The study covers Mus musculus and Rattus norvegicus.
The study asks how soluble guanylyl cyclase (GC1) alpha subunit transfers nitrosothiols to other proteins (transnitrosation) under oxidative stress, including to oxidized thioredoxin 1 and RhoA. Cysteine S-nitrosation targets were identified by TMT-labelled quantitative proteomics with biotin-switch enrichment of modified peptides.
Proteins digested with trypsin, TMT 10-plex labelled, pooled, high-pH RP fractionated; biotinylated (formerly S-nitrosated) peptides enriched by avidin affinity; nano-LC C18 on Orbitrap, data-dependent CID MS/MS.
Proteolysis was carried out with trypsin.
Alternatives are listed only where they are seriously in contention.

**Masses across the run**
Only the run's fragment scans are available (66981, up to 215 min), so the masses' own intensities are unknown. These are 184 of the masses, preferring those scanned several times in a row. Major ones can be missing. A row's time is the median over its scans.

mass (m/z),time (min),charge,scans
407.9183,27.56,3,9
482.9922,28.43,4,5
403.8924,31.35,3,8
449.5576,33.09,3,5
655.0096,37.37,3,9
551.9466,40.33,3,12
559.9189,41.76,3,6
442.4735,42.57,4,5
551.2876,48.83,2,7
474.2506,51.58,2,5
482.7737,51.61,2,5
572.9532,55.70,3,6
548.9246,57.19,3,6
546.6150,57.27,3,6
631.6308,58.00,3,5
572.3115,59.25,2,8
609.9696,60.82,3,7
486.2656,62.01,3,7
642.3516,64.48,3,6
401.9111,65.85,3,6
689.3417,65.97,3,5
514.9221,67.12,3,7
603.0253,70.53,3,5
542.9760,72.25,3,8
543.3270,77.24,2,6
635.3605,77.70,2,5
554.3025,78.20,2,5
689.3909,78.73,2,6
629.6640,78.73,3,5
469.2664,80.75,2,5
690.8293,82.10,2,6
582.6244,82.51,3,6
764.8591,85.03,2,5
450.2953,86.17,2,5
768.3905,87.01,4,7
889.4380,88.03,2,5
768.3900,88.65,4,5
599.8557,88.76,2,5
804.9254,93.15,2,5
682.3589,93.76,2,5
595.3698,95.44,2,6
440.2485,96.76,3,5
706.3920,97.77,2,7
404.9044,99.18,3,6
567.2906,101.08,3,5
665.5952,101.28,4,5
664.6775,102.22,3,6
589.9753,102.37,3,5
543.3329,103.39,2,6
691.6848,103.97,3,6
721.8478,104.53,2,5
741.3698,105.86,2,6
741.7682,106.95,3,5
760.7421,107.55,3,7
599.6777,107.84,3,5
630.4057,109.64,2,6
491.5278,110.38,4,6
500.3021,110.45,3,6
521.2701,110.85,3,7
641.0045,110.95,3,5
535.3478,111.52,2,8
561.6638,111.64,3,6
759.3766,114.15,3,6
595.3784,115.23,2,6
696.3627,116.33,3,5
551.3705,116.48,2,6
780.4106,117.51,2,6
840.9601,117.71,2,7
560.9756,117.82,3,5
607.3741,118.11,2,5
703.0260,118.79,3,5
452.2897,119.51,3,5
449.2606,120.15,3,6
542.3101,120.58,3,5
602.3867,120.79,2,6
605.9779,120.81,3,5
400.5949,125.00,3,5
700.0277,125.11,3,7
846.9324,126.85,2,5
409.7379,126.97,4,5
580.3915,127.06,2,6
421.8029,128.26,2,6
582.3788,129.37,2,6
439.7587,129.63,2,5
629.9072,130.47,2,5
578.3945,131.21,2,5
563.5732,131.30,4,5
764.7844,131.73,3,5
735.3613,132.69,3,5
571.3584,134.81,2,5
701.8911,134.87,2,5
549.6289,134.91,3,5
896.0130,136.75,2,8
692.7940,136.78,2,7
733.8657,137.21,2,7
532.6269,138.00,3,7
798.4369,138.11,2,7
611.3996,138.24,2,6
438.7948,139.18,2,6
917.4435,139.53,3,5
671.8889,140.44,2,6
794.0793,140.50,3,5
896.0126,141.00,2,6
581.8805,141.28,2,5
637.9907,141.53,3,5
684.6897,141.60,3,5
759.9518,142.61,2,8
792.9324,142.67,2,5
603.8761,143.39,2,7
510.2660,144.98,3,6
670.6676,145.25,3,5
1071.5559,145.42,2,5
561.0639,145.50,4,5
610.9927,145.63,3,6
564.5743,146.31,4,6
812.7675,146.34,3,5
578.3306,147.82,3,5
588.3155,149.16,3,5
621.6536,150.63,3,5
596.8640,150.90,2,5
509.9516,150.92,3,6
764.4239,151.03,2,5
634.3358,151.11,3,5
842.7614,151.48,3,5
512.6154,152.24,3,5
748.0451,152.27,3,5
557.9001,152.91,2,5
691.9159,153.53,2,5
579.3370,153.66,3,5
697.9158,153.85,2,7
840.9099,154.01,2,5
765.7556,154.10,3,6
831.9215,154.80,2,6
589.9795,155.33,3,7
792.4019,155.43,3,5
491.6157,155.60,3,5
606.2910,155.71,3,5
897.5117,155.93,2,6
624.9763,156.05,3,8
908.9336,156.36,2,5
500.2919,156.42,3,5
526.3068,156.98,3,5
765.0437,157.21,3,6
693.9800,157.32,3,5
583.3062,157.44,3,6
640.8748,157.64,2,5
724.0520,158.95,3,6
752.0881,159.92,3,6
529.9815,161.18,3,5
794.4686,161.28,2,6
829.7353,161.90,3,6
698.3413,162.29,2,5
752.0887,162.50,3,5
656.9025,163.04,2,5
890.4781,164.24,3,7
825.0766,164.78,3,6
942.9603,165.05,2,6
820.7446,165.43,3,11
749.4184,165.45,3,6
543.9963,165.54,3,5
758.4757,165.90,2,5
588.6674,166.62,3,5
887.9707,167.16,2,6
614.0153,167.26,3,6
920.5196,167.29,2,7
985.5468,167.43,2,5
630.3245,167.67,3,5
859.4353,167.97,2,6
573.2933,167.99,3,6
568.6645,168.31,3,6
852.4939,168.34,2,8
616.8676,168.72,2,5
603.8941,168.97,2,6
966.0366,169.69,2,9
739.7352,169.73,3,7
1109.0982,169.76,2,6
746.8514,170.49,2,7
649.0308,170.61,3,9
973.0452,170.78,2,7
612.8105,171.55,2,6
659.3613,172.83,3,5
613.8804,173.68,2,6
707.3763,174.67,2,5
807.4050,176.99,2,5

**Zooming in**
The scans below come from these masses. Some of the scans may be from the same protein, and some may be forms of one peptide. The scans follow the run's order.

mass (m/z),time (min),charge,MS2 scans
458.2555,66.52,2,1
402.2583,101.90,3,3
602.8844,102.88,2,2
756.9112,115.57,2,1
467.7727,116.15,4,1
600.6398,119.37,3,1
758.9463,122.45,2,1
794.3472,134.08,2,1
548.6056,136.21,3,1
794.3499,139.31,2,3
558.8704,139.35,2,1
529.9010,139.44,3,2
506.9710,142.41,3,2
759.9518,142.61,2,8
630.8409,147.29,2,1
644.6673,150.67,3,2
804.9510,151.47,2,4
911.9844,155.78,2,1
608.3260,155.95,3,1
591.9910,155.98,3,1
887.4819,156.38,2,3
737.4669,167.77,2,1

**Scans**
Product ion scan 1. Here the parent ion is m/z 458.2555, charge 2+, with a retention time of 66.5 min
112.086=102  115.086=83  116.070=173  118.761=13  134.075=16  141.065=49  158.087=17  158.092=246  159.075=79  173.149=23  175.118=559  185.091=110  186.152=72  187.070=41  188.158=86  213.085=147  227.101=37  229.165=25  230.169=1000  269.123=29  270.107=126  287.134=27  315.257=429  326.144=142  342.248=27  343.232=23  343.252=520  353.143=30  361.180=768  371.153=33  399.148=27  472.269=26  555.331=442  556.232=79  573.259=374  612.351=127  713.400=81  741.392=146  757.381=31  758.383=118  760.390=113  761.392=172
Hits: unidentified

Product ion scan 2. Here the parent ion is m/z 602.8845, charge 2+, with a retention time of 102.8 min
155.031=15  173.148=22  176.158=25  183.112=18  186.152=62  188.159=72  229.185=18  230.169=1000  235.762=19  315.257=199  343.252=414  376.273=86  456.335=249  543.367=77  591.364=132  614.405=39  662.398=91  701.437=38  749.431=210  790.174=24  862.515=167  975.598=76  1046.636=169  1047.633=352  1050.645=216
Hits:
#1 [TMT6plex]-LLSASQK[TMT6plex] (0.99)
Source protein: Cytochrome c oxidase subunit 4 isoform 1, mitochondrial (Cox4i1, P10888, Rattus norvegicus)
Peak annotations:
230.169: cleaved tag
315.257: a1
343.252: b1
376.273: y1
456.335: b2
543.367: b3
591.364: y3
614.405: b4
662.398: y4
701.437: b5
749.431: y5
862.515: y6

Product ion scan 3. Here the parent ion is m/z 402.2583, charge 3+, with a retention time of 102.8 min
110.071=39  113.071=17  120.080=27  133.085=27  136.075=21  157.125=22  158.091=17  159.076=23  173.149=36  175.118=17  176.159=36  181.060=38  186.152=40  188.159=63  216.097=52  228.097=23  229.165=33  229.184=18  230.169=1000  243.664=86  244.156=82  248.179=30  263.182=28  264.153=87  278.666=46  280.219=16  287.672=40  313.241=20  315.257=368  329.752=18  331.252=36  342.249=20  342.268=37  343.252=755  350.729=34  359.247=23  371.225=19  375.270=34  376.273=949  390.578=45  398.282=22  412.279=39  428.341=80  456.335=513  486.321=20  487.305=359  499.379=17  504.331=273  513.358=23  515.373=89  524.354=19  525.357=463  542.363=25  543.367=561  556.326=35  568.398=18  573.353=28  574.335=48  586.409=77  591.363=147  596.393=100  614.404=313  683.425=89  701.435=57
Same neutral mass as scan 2, at another charge and at about the same time. Recurring here: scan 2's b1, b2, b3, b4, b5, y1 and y3.
Hits:
#1 [TMT6plex]-LLSASQK[TMT6plex] (0.99)
Source protein: Cytochrome c oxidase subunit 4 isoform 1, mitochondrial (Cox4i1, P10888, Rattus norvegicus)
Peak annotations:
159.076: int. SA
216.097: int. SQ
230.169: cleaved tag
244.156: y2-17^2+
287.672: y3-17^2+
315.257: a1
343.252: b1
359.247: y1-17
376.273: y1
428.341: a2
456.335: b2
486.321: y2-18
487.305: y2-17
504.331: y2
515.373: a3
525.357: b3-18
543.367: b3
573.353: y3-18
574.335: y3-17
586.409: a4
591.363: y3
596.393: b4-18
614.404: b4
683.425: b5-18
701.435: b5

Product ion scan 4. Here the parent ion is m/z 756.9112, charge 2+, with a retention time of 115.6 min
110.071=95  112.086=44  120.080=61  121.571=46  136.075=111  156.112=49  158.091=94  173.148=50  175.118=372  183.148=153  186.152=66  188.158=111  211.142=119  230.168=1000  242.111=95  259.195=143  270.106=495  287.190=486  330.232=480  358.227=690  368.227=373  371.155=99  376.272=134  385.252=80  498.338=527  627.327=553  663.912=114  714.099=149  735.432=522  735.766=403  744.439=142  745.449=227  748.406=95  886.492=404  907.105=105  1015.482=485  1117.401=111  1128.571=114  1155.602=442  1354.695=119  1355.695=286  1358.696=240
Hits:
#1 [TMT6plex]-GAPGDTSAELPLR (0.99)
Source protein: Alpha-ketoglutarate-dependent dioxygenase alkB homolog 3 (Alkbh3, Q5XIC8, Rattus norvegicus)
Peak annotations:
112.086: immonium R-17
158.091: y1-17
175.118: y1
183.148: int. LP-28
211.142: int. LP
230.168: cleaved tag
259.195: a1
270.106: int. PGD
287.190: b1
330.232: a2
358.227: b2
368.227: y3-17
371.155: int. PGDT
385.252: y3
498.338: y4
627.327: b5
886.492: y8
1015.482: b9
1128.571: b10
1155.602: y11

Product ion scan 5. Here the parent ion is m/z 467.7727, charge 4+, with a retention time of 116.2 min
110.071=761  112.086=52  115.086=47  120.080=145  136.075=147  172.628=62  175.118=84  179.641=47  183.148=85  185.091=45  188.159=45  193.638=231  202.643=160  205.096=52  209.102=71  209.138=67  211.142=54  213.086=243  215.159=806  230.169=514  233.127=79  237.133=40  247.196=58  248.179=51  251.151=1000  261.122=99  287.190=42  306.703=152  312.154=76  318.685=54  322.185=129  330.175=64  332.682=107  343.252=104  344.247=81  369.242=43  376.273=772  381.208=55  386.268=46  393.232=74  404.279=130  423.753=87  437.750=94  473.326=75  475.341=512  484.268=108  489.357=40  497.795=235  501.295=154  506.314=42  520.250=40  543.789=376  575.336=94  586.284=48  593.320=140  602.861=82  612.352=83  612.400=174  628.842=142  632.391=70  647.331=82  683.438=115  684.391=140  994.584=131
Hits:
#1 [TMT6plex]-RDYPLPDVAHVK[TMT6plex] (0.99)
Source protein: Cytochrome c oxidase subunit 4 isoform 1, mitochondrial (Cox4i1, P10888, Rattus norvegicus)
Peak annotations:
110.071: immonium H
112.086: immonium R-17
136.075: immonium Y
183.148: int. PL-28
185.091: int. PD-28
193.638: b1^2+
209.102: int. AH
209.138: int. HV-28
211.142: int. PL
213.086: int. PD
230.169: cleaved tag
233.127: int. YP-28
237.133: int. HV
251.151: b2^2+
261.122: int. YP
306.703: y3^2+
312.154: int. PDV
332.682: b3^2+
376.273: y1
381.208: b4^2+
386.268: b1
437.750: b5^2+
475.341: y2
484.268: b2-17
497.795: y7^2+
501.295: b2
520.250: int. PDVAH
543.789: b7^2+
593.320: b8^2+
602.861: y9^2+
612.400: y3
628.842: b9^2+
647.331: b3-17
683.438: y4
684.391: y10^2+
994.584: y7

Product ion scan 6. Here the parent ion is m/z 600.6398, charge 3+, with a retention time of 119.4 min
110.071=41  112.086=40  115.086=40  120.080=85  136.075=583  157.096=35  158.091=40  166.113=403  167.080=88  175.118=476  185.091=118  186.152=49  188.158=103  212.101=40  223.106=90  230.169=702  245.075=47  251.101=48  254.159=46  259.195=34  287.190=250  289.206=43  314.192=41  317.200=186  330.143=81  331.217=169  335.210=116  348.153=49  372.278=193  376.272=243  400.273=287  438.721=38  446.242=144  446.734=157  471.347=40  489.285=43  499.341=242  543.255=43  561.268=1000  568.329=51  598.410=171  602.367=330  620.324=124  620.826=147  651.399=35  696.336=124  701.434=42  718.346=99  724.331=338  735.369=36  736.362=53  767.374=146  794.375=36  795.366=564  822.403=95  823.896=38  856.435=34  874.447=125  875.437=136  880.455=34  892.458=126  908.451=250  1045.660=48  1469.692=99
Hits:
#1 [TMT6plex]-SEDYALPSYVDRR (0.99)
Source protein: Cytochrome c oxidase subunit 4 isoform 1, mitochondrial (Cox4i1, P10888, Rattus norvegicus)
Peak annotations:
112.086: immonium R-17
136.075: immonium Y
157.096: int. PS-28
158.091: y1-17
166.113: y2^2+
167.080: int. PS-18
175.118: y1
185.091: int. PS
223.106: int. SY-28
230.169: cleaved tag
245.075: int. ED
251.101: int. SY
289.206: a1
314.192: y2-17
317.200: b1
330.143: int. PSY-18
331.217: y2
348.153: int. PSY
446.242: b2
446.734: y7^2+
543.255: b3-18
561.268: b3
620.324: y10^2+
620.826: y10^2+ iso1
696.336: a4
718.346: int. PSYVDR
724.331: b4
767.374: a5
795.366: b5
874.447: y7-18
875.437: y7-17
880.455: a6
892.458: y7
908.451: b6
1469.692: b11
Probable second peptide in the scan: [TMT6plex]-GIVVPEK[TMT6plex]/2 at m/z 600.39, with y1 376.272, b2 400.273, b3 499.341, b4 598.410, y3 602.367, y4 701.434

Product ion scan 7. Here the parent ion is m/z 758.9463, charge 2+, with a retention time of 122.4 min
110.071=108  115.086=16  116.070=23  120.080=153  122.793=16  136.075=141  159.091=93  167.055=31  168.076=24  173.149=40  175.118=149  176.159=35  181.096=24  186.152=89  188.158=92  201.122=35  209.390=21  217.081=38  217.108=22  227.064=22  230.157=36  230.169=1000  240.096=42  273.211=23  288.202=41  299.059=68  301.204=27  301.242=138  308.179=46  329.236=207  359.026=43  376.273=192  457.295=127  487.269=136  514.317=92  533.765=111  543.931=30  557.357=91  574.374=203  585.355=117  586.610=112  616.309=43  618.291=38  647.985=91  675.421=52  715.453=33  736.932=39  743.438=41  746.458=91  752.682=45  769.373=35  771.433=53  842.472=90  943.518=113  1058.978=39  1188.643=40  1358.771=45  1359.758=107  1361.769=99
Hits:
#1 [TMT6plex]-VQGAWATPTK[TMT6plex] (0.99)
Source protein: Alpha-ketoglutarate-dependent dioxygenase alkB homolog 3 (Alkbh3, Q5XIC8, Rattus norvegicus)
Peak annotations:
159.091: immonium W
230.169: cleaved tag
301.242: a1
329.236: b1
376.273: y1
457.295: b2
514.317: b3
557.357: a4
574.374: y3
585.355: b4
675.421: y4
743.438: a5
746.458: y5
771.433: b5
842.472: b6
943.518: b7
1188.643: y9

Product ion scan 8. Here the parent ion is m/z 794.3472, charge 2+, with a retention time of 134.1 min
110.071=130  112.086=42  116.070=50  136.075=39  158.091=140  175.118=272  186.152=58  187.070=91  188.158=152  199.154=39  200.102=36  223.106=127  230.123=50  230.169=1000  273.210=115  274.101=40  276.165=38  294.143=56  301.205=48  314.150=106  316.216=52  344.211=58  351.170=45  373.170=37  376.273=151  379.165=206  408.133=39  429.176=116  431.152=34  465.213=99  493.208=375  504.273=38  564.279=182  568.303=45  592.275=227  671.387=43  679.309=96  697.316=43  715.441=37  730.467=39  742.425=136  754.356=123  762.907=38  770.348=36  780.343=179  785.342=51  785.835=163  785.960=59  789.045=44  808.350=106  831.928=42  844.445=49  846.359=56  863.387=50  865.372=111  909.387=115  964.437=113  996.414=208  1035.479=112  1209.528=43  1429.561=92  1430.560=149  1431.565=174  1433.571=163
Hits:
#1 [TMT6plex]-C[Methylthio]NVSEGVAQC[Methylthio]TR (0.99)
Source protein: Triosephosphate isomerase (Tpi1, P48500, Rattus norvegicus)
Peak annotations:
112.086: immonium R-17
158.091: y1-17
175.118: y1
187.070: int. EG
200.102: int. AQ
230.169: cleaved tag
274.101: int. SEG
276.165: y2
351.170: a1
373.170: int. VSEG
379.165: b1
408.133: y3-17
465.213: a2
493.208: b2
564.279: a3
592.275: b3
679.309: b4
780.343: y7
785.342: p-18^2+
785.835: p-17^2+
808.350: b5
865.372: b6
909.387: y8
964.437: b7
996.414: y9
1035.479: b8
1209.528: y11

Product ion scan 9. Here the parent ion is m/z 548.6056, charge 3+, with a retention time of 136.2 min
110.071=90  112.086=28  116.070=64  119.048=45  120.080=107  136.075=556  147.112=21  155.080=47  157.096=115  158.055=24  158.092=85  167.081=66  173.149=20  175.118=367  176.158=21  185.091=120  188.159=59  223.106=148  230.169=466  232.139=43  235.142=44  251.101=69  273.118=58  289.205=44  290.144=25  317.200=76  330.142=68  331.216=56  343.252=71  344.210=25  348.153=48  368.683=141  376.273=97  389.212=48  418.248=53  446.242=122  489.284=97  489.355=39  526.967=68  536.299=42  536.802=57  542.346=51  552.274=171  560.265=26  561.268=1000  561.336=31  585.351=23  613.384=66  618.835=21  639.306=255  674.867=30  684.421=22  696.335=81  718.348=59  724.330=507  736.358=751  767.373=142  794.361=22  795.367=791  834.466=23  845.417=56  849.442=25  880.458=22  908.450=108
Compared with scan 6, the neutral mass is about 156.10 Da lighter. Recurring here: that scan's b1, b2, b3, b4, b5, b6 and y1. Moved by the same mass, divided by the ion's charge: that scan's y7 to 736.358 (y6 here), y7^2+ to 368.683 (y6^2+ here).
Hits:
#1 [TMT6plex]-SEDYALPSYVDR (0.99)
Source protein: Cytochrome c oxidase subunit 4 isoform 1, mitochondrial (Cox4i1, P10888, Rattus norvegicus)
Peak annotations:
112.086: immonium R-17
136.075: immonium Y
157.096: int. PS-28
158.092: y1-17
167.081: int. PS-18
175.118: y1
185.091: int. PS
223.106: int. SY-28
230.169: cleaved tag
251.101: int. SY
273.118: y2-17
289.205: a1
290.144: y2
317.200: b1
330.142: int. PSY-18
348.153: int. PSY
368.683: y6^2+
389.212: y3
418.248: a2
446.242: b2
552.274: y4
561.268: b3
639.306: y5
696.335: a4
718.348: y6-18
724.330: b4
736.358: y6
767.373: a5
795.367: b5
849.442: y7
880.458: a6
908.450: b6

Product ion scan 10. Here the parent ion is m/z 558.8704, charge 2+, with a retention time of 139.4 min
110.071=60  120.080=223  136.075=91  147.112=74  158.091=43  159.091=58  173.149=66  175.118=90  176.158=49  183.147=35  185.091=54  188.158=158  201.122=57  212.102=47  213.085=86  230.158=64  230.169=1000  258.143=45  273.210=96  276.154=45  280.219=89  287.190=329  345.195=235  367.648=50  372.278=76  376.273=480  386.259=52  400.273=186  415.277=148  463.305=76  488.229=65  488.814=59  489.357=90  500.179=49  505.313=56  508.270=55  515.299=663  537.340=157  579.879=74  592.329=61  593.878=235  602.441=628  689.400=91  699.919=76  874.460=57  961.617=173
Hits: none found

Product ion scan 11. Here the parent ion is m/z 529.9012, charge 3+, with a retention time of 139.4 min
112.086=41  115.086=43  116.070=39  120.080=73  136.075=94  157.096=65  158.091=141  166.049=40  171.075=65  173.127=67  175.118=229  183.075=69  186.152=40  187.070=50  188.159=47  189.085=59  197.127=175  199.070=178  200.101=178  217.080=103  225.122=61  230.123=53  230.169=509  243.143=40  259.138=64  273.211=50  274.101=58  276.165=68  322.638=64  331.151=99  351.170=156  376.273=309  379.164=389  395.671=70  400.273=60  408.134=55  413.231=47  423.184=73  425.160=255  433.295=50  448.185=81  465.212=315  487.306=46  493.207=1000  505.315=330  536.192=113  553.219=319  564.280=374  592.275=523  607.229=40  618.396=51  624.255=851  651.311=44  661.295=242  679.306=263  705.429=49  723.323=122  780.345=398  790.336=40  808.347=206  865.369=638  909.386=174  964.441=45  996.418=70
Same neutral mass as scan 8, at another charge, but 5 min later. Shared peaks include scan 8's b5, b6, b7, y1, y2, y7, y8 and y9.
Hits:
#1 [TMT6plex]-C[Methylthio]NVSEGVAQC[Methylthio]TR (0.99)
Source protein: Triosephosphate isomerase (Tpi1, P48500, Rattus norvegicus)
Peak annotations:
112.086: immonium R-17
157.096: int. GV
158.091: y1-17
175.118: y1
187.070: int. EG
189.085: int. SE-28
199.070: int. SE-18
200.101: int. AQ
217.080: int. SE
230.169: cleaved tag
259.138: y2-17
274.101: int. SEG
276.165: y2
351.170: a1
379.164: b1
408.134: y3-17
425.160: y3
465.212: a2
493.207: b2
536.192: y4-17
553.219: y4
564.280: a3
592.275: b3
607.229: y5-17
624.255: y5
651.311: a4
661.295: b4-18
679.306: b4
723.323: y6
780.345: y7
790.336: b5-18
808.347: b5
865.369: b6
909.386: y8
964.441: b7
996.418: y9

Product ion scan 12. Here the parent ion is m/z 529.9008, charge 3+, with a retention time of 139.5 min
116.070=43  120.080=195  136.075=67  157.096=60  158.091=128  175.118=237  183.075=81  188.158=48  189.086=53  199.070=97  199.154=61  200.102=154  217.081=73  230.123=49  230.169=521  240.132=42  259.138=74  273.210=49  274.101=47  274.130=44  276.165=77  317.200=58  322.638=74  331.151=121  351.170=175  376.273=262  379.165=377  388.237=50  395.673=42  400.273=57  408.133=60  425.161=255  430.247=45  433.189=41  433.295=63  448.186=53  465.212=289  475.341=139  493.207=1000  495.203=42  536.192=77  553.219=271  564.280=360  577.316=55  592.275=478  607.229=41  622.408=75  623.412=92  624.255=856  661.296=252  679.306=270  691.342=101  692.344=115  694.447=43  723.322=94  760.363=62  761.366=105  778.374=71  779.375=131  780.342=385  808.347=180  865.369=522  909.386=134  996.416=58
Same neutral mass as scan 8, at another charge, but 5 min later. Shared peaks include scan 8's b4, b5, b6, y1, y2, y7, y8 and y9.
Hits:
#1 [TMT6plex]-C[Methylthio]NVSEGVAQC[Methylthio]TR (0.99)
Source protein: Triosephosphate isomerase (Tpi1, P48500, Rattus norvegicus)
Peak annotations:
157.096: int. GV
158.091: y1-17
175.118: y1
189.086: int. SE-28
199.070: int. SE-18
200.102: int. AQ
217.081: int. SE
230.169: cleaved tag
259.138: y2-17
274.101: int. SEG
276.165: y2
351.170: a1
379.165: b1
408.133: y3-17
425.161: y3
465.212: a2
493.207: b2
536.192: y4-17
553.219: y4
564.280: a3
592.275: b3
607.229: y5-17
624.255: y5
661.296: b4-18
679.306: b4
723.322: y6
780.342: y7
808.347: b5
865.369: b6
909.386: y8
996.416: y9

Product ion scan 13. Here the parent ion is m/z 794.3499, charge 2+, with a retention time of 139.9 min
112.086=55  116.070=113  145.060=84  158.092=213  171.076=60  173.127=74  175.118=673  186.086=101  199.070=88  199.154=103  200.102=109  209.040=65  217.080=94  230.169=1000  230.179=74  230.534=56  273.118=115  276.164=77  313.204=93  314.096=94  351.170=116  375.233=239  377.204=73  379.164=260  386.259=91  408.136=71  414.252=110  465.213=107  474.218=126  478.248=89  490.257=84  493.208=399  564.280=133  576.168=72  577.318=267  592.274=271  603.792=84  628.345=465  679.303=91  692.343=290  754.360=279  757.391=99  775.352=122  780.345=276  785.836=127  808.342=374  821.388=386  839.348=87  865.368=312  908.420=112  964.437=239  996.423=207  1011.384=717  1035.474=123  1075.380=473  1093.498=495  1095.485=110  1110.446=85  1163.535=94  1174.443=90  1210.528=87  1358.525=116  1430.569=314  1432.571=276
The same neutral mass as scan 11, in a different charge state and at about the same time. Recurring here: that scan's b4, b5, b6, b7, y1, y2, y7 and y9.
Hits:
#1 [TMT6plex]-C[Methylthio]NVSEGVAQC[Methylthio]TR (0.99)
Source protein: Triosephosphate isomerase (Tpi1, P48500, Rattus norvegicus)
Peak annotations:
112.086: immonium R-17
158.092: y1-17
175.118: y1
230.169: cleaved tag
276.164: y2
351.170: a1
379.164: b1
408.136: y3-17
465.213: a2
493.208: b2
564.280: a3
592.274: b3
679.303: b4
780.345: y7
785.836: p-17^2+
808.342: b5
865.368: b6
964.437: b7
996.423: y9
1035.474: b8
1095.485: y10
1163.535: b9
Probable second peptide in the scan: [TMT6plex]-M[Oxidation]TVDESGQLVSC[Methylthio]SM[Oxidation]DDTVR/3 at m/z 794.01, with y3 375.233, b2 478.248, y4 490.257, b3 577.318, b4 692.343, b5 821.388, y7 839.348, b6 908.420, y9 1075.380, b8 1093.498, y10 1174.443

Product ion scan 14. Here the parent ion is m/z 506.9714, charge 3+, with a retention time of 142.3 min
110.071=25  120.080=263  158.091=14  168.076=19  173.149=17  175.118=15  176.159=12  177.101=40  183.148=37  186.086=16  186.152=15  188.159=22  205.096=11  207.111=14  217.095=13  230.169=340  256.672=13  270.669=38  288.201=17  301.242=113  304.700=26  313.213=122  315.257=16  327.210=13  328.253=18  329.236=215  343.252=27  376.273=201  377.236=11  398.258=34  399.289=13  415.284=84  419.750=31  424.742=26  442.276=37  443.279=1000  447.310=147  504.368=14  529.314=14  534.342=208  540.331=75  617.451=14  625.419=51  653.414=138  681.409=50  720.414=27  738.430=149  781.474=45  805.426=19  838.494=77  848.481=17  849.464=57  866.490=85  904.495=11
Hits:
#1 [TMT6plex]-VNPIQGFSAK[TMT6plex] (0.99)
Source protein: Cytochrome c oxidase subunit 4 isoform 1, mitochondrial (Cox4i1, P10888, Rattus norvegicus)
Peak annotations:
120.080: immonium F
158.091: int. QG-28
177.101: int. GF-28
186.086: int. QG
205.096: int. GF
230.169: cleaved tag
301.242: a1
329.236: b1
376.273: y1
415.284: a2
424.742: y6-18^2+
443.279: b2
447.310: y2
534.342: y3
540.331: b3
625.419: a4
653.414: b4
681.409: y4
720.414: y5-18
738.430: y5
781.474: b5
838.494: b6
848.481: y6-18
849.464: y6-17
866.490: y6

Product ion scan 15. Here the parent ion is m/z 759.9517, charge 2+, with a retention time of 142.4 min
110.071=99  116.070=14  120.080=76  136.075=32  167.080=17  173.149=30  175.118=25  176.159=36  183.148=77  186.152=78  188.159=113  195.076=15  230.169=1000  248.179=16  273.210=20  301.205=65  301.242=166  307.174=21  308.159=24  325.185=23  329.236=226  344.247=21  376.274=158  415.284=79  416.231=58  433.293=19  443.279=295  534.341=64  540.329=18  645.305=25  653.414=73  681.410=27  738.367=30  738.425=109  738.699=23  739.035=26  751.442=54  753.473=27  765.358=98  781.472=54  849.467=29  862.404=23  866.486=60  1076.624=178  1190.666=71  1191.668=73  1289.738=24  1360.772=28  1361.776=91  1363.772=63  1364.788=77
The same neutral mass as scan 14, in a different charge state and at about the same time. Recurring here: scan 14's b3, b4, b5, y1, y3, y4, y5 and y6.
Hits:
#1 [TMT6plex]-VNPIQGFSAK[TMT6plex] (0.99)
Source protein: Cytochrome c oxidase subunit 4 isoform 1, mitochondrial (Cox4i1, P10888, Rattus norvegicus)
Peak annotations:
120.080: immonium F
230.169: cleaved tag
301.242: a1
325.185: int. NPI
329.236: b1
376.274: y1
415.284: a2
443.279: b2
534.341: y3
540.329: b3
653.414: b4
681.410: y4
738.425: y5
751.442: p-17^2+
753.473: a5
781.472: b5
849.467: y6-17
866.486: y6
1076.624: y8
1190.666: y9
1191.668: y9 iso1

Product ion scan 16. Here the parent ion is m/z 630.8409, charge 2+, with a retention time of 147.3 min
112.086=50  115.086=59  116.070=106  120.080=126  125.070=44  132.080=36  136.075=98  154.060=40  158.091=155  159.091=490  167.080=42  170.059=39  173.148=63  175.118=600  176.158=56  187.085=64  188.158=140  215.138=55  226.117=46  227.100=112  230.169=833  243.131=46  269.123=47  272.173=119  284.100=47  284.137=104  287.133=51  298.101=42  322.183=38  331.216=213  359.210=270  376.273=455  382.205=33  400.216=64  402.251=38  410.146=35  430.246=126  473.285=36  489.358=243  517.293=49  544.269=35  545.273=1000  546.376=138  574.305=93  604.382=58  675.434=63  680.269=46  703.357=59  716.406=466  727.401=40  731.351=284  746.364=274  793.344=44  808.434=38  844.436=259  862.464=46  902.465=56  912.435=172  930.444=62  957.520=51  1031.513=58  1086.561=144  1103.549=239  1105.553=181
Hits:
#1 [TMT6plex]-EADWILER (0.99)
Source protein: Alpha-ketoglutarate-dependent dioxygenase alkB homolog 3 (Alkbh3, Q5XIC8, Rattus norvegicus)
Peak annotations:
112.086: immonium R-17
158.091: y1-17
159.091: immonium W
175.118: y1
215.138: int. LE-28
230.169: cleaved tag
243.131: int. LE
287.133: y2-17
331.216: a1
359.210: b1
400.216: y3-17
402.251: a2
430.246: b2
545.273: b3
703.357: a4
716.406: y5
731.351: b4
844.436: b5
902.465: y7
957.520: b6
1086.561: b7

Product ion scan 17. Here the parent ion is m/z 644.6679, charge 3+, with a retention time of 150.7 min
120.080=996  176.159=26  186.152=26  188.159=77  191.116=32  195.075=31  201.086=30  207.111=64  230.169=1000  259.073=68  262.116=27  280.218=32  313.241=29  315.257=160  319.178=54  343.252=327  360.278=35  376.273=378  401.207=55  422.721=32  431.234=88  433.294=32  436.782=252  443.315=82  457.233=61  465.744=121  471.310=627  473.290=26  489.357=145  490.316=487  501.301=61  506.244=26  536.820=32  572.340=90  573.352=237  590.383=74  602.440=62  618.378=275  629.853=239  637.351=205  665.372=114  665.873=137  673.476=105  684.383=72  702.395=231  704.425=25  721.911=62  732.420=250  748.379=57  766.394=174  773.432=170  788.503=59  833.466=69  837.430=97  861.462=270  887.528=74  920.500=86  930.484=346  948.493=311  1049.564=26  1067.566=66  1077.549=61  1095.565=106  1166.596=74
Hits:
#1 [TMT6plex]-IQFNESFAEM[Oxidation]NK[TMT6plex] (0.99)
Source protein: Cytochrome c oxidase subunit 4 isoform 1, mitochondrial (Cox4i1, P10888, Rattus norvegicus)
Peak annotations:
120.080: immonium F
201.086: int. AE
230.169: cleaved tag
262.116: int. FN
315.257: a1
319.178: y3^2+
343.252: b1
376.273: y1
443.315: a2
471.310: b2
473.290: y2-17
490.316: y2
573.352: y3-64
590.383: a3
618.378: b3
637.351: y3
702.395: y4-64
704.425: a4
732.420: b4
748.379: y4-18
766.394: y4
773.432: y5-64
833.466: a5
837.430: y5
861.462: b5
920.500: a6
930.484: b6-18
948.493: b6
1067.566: a7
1077.549: b7-18
1095.565: b7
1166.596: b8

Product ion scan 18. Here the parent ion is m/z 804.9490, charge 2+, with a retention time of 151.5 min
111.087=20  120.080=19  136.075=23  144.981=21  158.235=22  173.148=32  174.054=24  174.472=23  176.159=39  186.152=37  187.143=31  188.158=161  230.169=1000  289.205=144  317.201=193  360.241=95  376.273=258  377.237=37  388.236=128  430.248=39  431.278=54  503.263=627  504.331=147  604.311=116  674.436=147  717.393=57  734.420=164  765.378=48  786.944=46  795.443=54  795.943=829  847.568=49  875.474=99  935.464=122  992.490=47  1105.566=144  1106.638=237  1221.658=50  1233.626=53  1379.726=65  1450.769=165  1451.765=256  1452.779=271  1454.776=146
Hits: unassigned

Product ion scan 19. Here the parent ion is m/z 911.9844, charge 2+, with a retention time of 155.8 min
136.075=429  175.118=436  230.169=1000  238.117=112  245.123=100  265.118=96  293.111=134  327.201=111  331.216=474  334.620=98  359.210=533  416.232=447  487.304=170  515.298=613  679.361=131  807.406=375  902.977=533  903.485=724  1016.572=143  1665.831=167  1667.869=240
Hits:
#1 [TMT6plex]-EGVYEISLSPTGVSR (0.90)
Source protein: Alpha-ketoglutarate-dependent dioxygenase alkB homolog 3 (Alkbh3, Q5XIC8, Rattus norvegicus)
Peak annotations:
136.075: immonium Y
175.118: y1
230.169: cleaved tag
245.123: y2-17
265.118: int. YE-28
293.111: int. YE
331.216: a1
359.210: b1
416.232: b2
487.304: a3
515.298: b3
807.406: b5
902.977: p-18^2+
903.485: y9
1016.572: y10

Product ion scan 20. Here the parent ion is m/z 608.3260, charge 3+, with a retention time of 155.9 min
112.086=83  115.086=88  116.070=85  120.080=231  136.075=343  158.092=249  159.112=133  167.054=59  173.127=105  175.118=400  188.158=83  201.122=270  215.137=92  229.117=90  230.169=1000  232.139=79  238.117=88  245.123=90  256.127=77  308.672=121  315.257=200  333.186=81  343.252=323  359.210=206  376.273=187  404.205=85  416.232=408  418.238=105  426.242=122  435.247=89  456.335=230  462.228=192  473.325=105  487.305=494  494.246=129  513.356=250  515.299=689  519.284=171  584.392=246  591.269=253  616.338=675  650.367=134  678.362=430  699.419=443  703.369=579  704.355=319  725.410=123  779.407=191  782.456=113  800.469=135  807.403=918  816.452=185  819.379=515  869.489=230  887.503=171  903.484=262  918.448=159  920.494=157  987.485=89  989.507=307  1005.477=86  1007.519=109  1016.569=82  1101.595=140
Same neutral mass as scan 19, at another charge and at about the same time. Shared peaks include that scan's b1, b2, b3, b5, y1, y9 and y10.
Hits:
#1 [TMT6plex]-EGVYEISLSPTGVSR (0.99)
Source protein: Alpha-ketoglutarate-dependent dioxygenase alkB homolog 3 (Alkbh3, Q5XIC8, Rattus norvegicus)
Peak annotations:
112.086: immonium R-17
136.075: immonium Y
158.092: y1-17
173.127: int. IS-28
175.118: y1
201.122: int. IS
230.169: cleaved tag
238.117: int. PTG-18
245.123: y2-17
256.127: int. PTG
308.672: y6^2+
359.210: b1
416.232: b2
418.238: y4
487.305: a3
515.299: b3
519.284: y5
616.338: y6
650.367: a4
678.362: b4
703.369: y7
779.407: a5
807.403: b5
816.452: y8
903.484: y9
920.494: b6
989.507: b7-18
1007.519: b7
1016.569: y10

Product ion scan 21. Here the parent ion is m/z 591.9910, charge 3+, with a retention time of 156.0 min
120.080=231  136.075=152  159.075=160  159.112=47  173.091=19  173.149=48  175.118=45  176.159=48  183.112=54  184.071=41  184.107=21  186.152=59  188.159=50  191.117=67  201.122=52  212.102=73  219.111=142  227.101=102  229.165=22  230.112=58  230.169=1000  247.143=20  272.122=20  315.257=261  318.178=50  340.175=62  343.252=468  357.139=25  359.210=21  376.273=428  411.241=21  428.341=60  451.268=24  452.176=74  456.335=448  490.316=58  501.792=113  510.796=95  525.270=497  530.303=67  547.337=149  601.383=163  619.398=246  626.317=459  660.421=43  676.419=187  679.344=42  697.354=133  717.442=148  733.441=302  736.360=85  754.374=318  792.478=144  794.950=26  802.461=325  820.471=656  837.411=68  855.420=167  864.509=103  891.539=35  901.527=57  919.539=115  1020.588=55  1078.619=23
Hits:
#1 [TMT6plex]-IIYGGSVTGATC[Methylthio]K[TMT6plex] (0.99)
Source protein: Triosephosphate isomerase (Tpi1, P48500, Rattus norvegicus)
Peak annotations:
136.075: immonium Y
159.075: int. TG
173.091: int. AT
183.112: int. VT-18
201.122: int. VT
212.102: int. TGA-18
230.112: int. TGA
230.169: cleaved tag
315.257: a1
340.175: y4-18^2+
343.252: b1
376.273: y1
428.341: a2
456.335: b2
525.270: y2
601.383: b3-18
619.398: b3
626.317: y3
676.419: b4
679.344: y4-18
697.354: y4
733.441: b5
736.360: y5-18
754.374: y5
792.478: a6
802.461: b6-18
820.471: b6
837.411: y6-18
855.420: y6
891.539: a7
901.527: b7-18
919.539: b7
1020.588: b8

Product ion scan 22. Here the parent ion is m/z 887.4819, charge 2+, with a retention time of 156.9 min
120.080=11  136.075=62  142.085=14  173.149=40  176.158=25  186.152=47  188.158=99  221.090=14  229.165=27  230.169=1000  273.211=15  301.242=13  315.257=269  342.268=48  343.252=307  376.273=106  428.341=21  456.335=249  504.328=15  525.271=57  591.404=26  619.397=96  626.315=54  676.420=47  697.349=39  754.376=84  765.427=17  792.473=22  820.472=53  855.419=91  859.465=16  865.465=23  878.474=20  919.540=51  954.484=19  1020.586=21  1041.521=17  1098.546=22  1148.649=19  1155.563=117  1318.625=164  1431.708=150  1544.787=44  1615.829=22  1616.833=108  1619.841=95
Same neutral mass as scan 21, at another charge. Shared peaks include scan 21's b7, b8, y1, y2, y3, y4, y5 and y6.
Hits:
#1 [TMT6plex]-IIYGGSVTGATC[Methylthio]K[TMT6plex] (0.99)
Source protein: Triosephosphate isomerase (Tpi1, P48500, Rattus norvegicus)
Peak annotations:
136.075: immonium Y
221.090: int. YG
230.169: cleaved tag
315.257: a1
343.252: b1
376.273: y1
428.341: a2
456.335: b2
525.271: y2
591.404: a3
619.397: b3
626.315: y3
676.420: b4
697.349: y4
754.376: y5
792.473: a6
820.472: b6
855.419: y6
878.474: p-18^2+
919.540: b7
954.484: y7
1020.586: b8
1041.521: y8
1098.546: y9
1148.649: b10
1155.563: y10
1318.625: y11
1431.708: y12

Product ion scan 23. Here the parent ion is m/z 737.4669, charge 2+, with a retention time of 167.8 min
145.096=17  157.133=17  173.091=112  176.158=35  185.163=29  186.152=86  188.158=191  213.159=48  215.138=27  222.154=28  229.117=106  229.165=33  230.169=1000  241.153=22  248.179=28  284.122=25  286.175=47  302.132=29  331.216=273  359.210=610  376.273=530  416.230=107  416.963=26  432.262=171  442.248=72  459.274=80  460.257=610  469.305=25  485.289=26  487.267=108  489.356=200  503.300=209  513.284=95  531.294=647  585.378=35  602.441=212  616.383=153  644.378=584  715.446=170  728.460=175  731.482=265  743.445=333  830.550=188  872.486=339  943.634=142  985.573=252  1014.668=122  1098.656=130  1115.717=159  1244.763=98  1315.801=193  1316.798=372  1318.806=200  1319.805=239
Hits:
#1 [TMT6plex]-TEAEIVLLK[TMT6plex] (0.55)
#2 [TMT6plex]-TEEAIVLLK[TMT6plex] (0.05)
Peak annotations, assuming the first:
185.163: int. IV-28
213.159: int. IV
230.169: cleaved tag
331.216: b1
376.273: y1
432.262: a2
442.248: b2-18
460.257: b2
489.356: y2
503.300: a3
513.284: b3-18
531.294: b3
602.441: y3
728.460: p-18^2+
872.486: b6
943.634: y6
985.573: b7
1014.668: y7
1098.656: b8

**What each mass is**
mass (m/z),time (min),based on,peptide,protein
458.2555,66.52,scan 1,no label,-
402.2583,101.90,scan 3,[TMT6plex]-LLSASQK[TMT6plex],Cox4i1
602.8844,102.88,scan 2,[TMT6plex]-LLSASQK[TMT6plex],Cox4i1
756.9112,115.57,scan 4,[TMT6plex]-GAPGDTSAELPLR,Alkbh3
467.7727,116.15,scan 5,[TMT6plex]-RDYPLPDVAHVK[TMT6plex],Cox4i1
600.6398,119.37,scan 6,[TMT6plex]-SEDYALPSYVDRR,Cox4i1
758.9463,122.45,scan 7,[TMT6plex]-VQGAWATPTK[TMT6plex],Alkbh3
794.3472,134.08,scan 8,[TMT6plex]-C[Methylthio]NVSEGVAQC[Methylthio]TR,Tpi1
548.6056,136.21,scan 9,[TMT6plex]-SEDYALPSYVDR,Cox4i1
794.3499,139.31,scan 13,[TMT6plex]-C[Methylthio]NVSEGVAQC[Methylthio]TR,Tpi1
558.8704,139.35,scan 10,no label,-
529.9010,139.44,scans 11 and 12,[TMT6plex]-C[Methylthio]NVSEGVAQC[Methylthio]TR,Tpi1
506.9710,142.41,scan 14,[TMT6plex]-VNPIQGFSAK[TMT6plex],Cox4i1
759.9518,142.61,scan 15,[TMT6plex]-VNPIQGFSAK[TMT6plex],Cox4i1
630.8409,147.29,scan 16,[TMT6plex]-EADWILER,Alkbh3
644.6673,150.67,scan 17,[TMT6plex]-IQFNESFAEM[Oxidation]NK[TMT6plex],Cox4i1
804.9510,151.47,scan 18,no label,-
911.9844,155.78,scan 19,[TMT6plex]-EGVYEISLSPTGVSR,Alkbh3
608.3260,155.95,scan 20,[TMT6plex]-EGVYEISLSPTGVSR,Alkbh3
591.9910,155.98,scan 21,[TMT6plex]-IIYGGSVTGATC[Methylthio]K[TMT6plex],Tpi1
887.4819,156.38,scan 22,[TMT6plex]-IIYGGSVTGATC[Methylthio]K[TMT6plex],Tpi1
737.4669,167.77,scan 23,[TMT6plex]-TEAEIVLLK[TMT6plex] (uncertain),-

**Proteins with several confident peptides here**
- Scans 2, 3, 5, 6, 9, 14, 15 and 17: 6 peptides of Cytochrome c oxidase subunit 4 isoform 1, mitochondrial (Cox4i1, P10888, Rattus norvegicus). These scans cover residues 30-60, 84-95 and 150-159 of its 169 residues.
- Scans 4, 7, 16, 19 and 20: 4 peptides of Alpha-ketoglutarate-dependent dioxygenase alkB homolog 3 (Alkbh3, Q5XIC8, Rattus norvegicus). These scans cover residues 10-19, 75-89, 101-108 and 283-295 of its 295 residues.
- Scans 8, 11, 12, 13, 21 and 22: 2 peptides of Triosephosphate isomerase (Tpi1, P48500, Rattus norvegicus). These scans cover residues 195-219 of its 249 residues.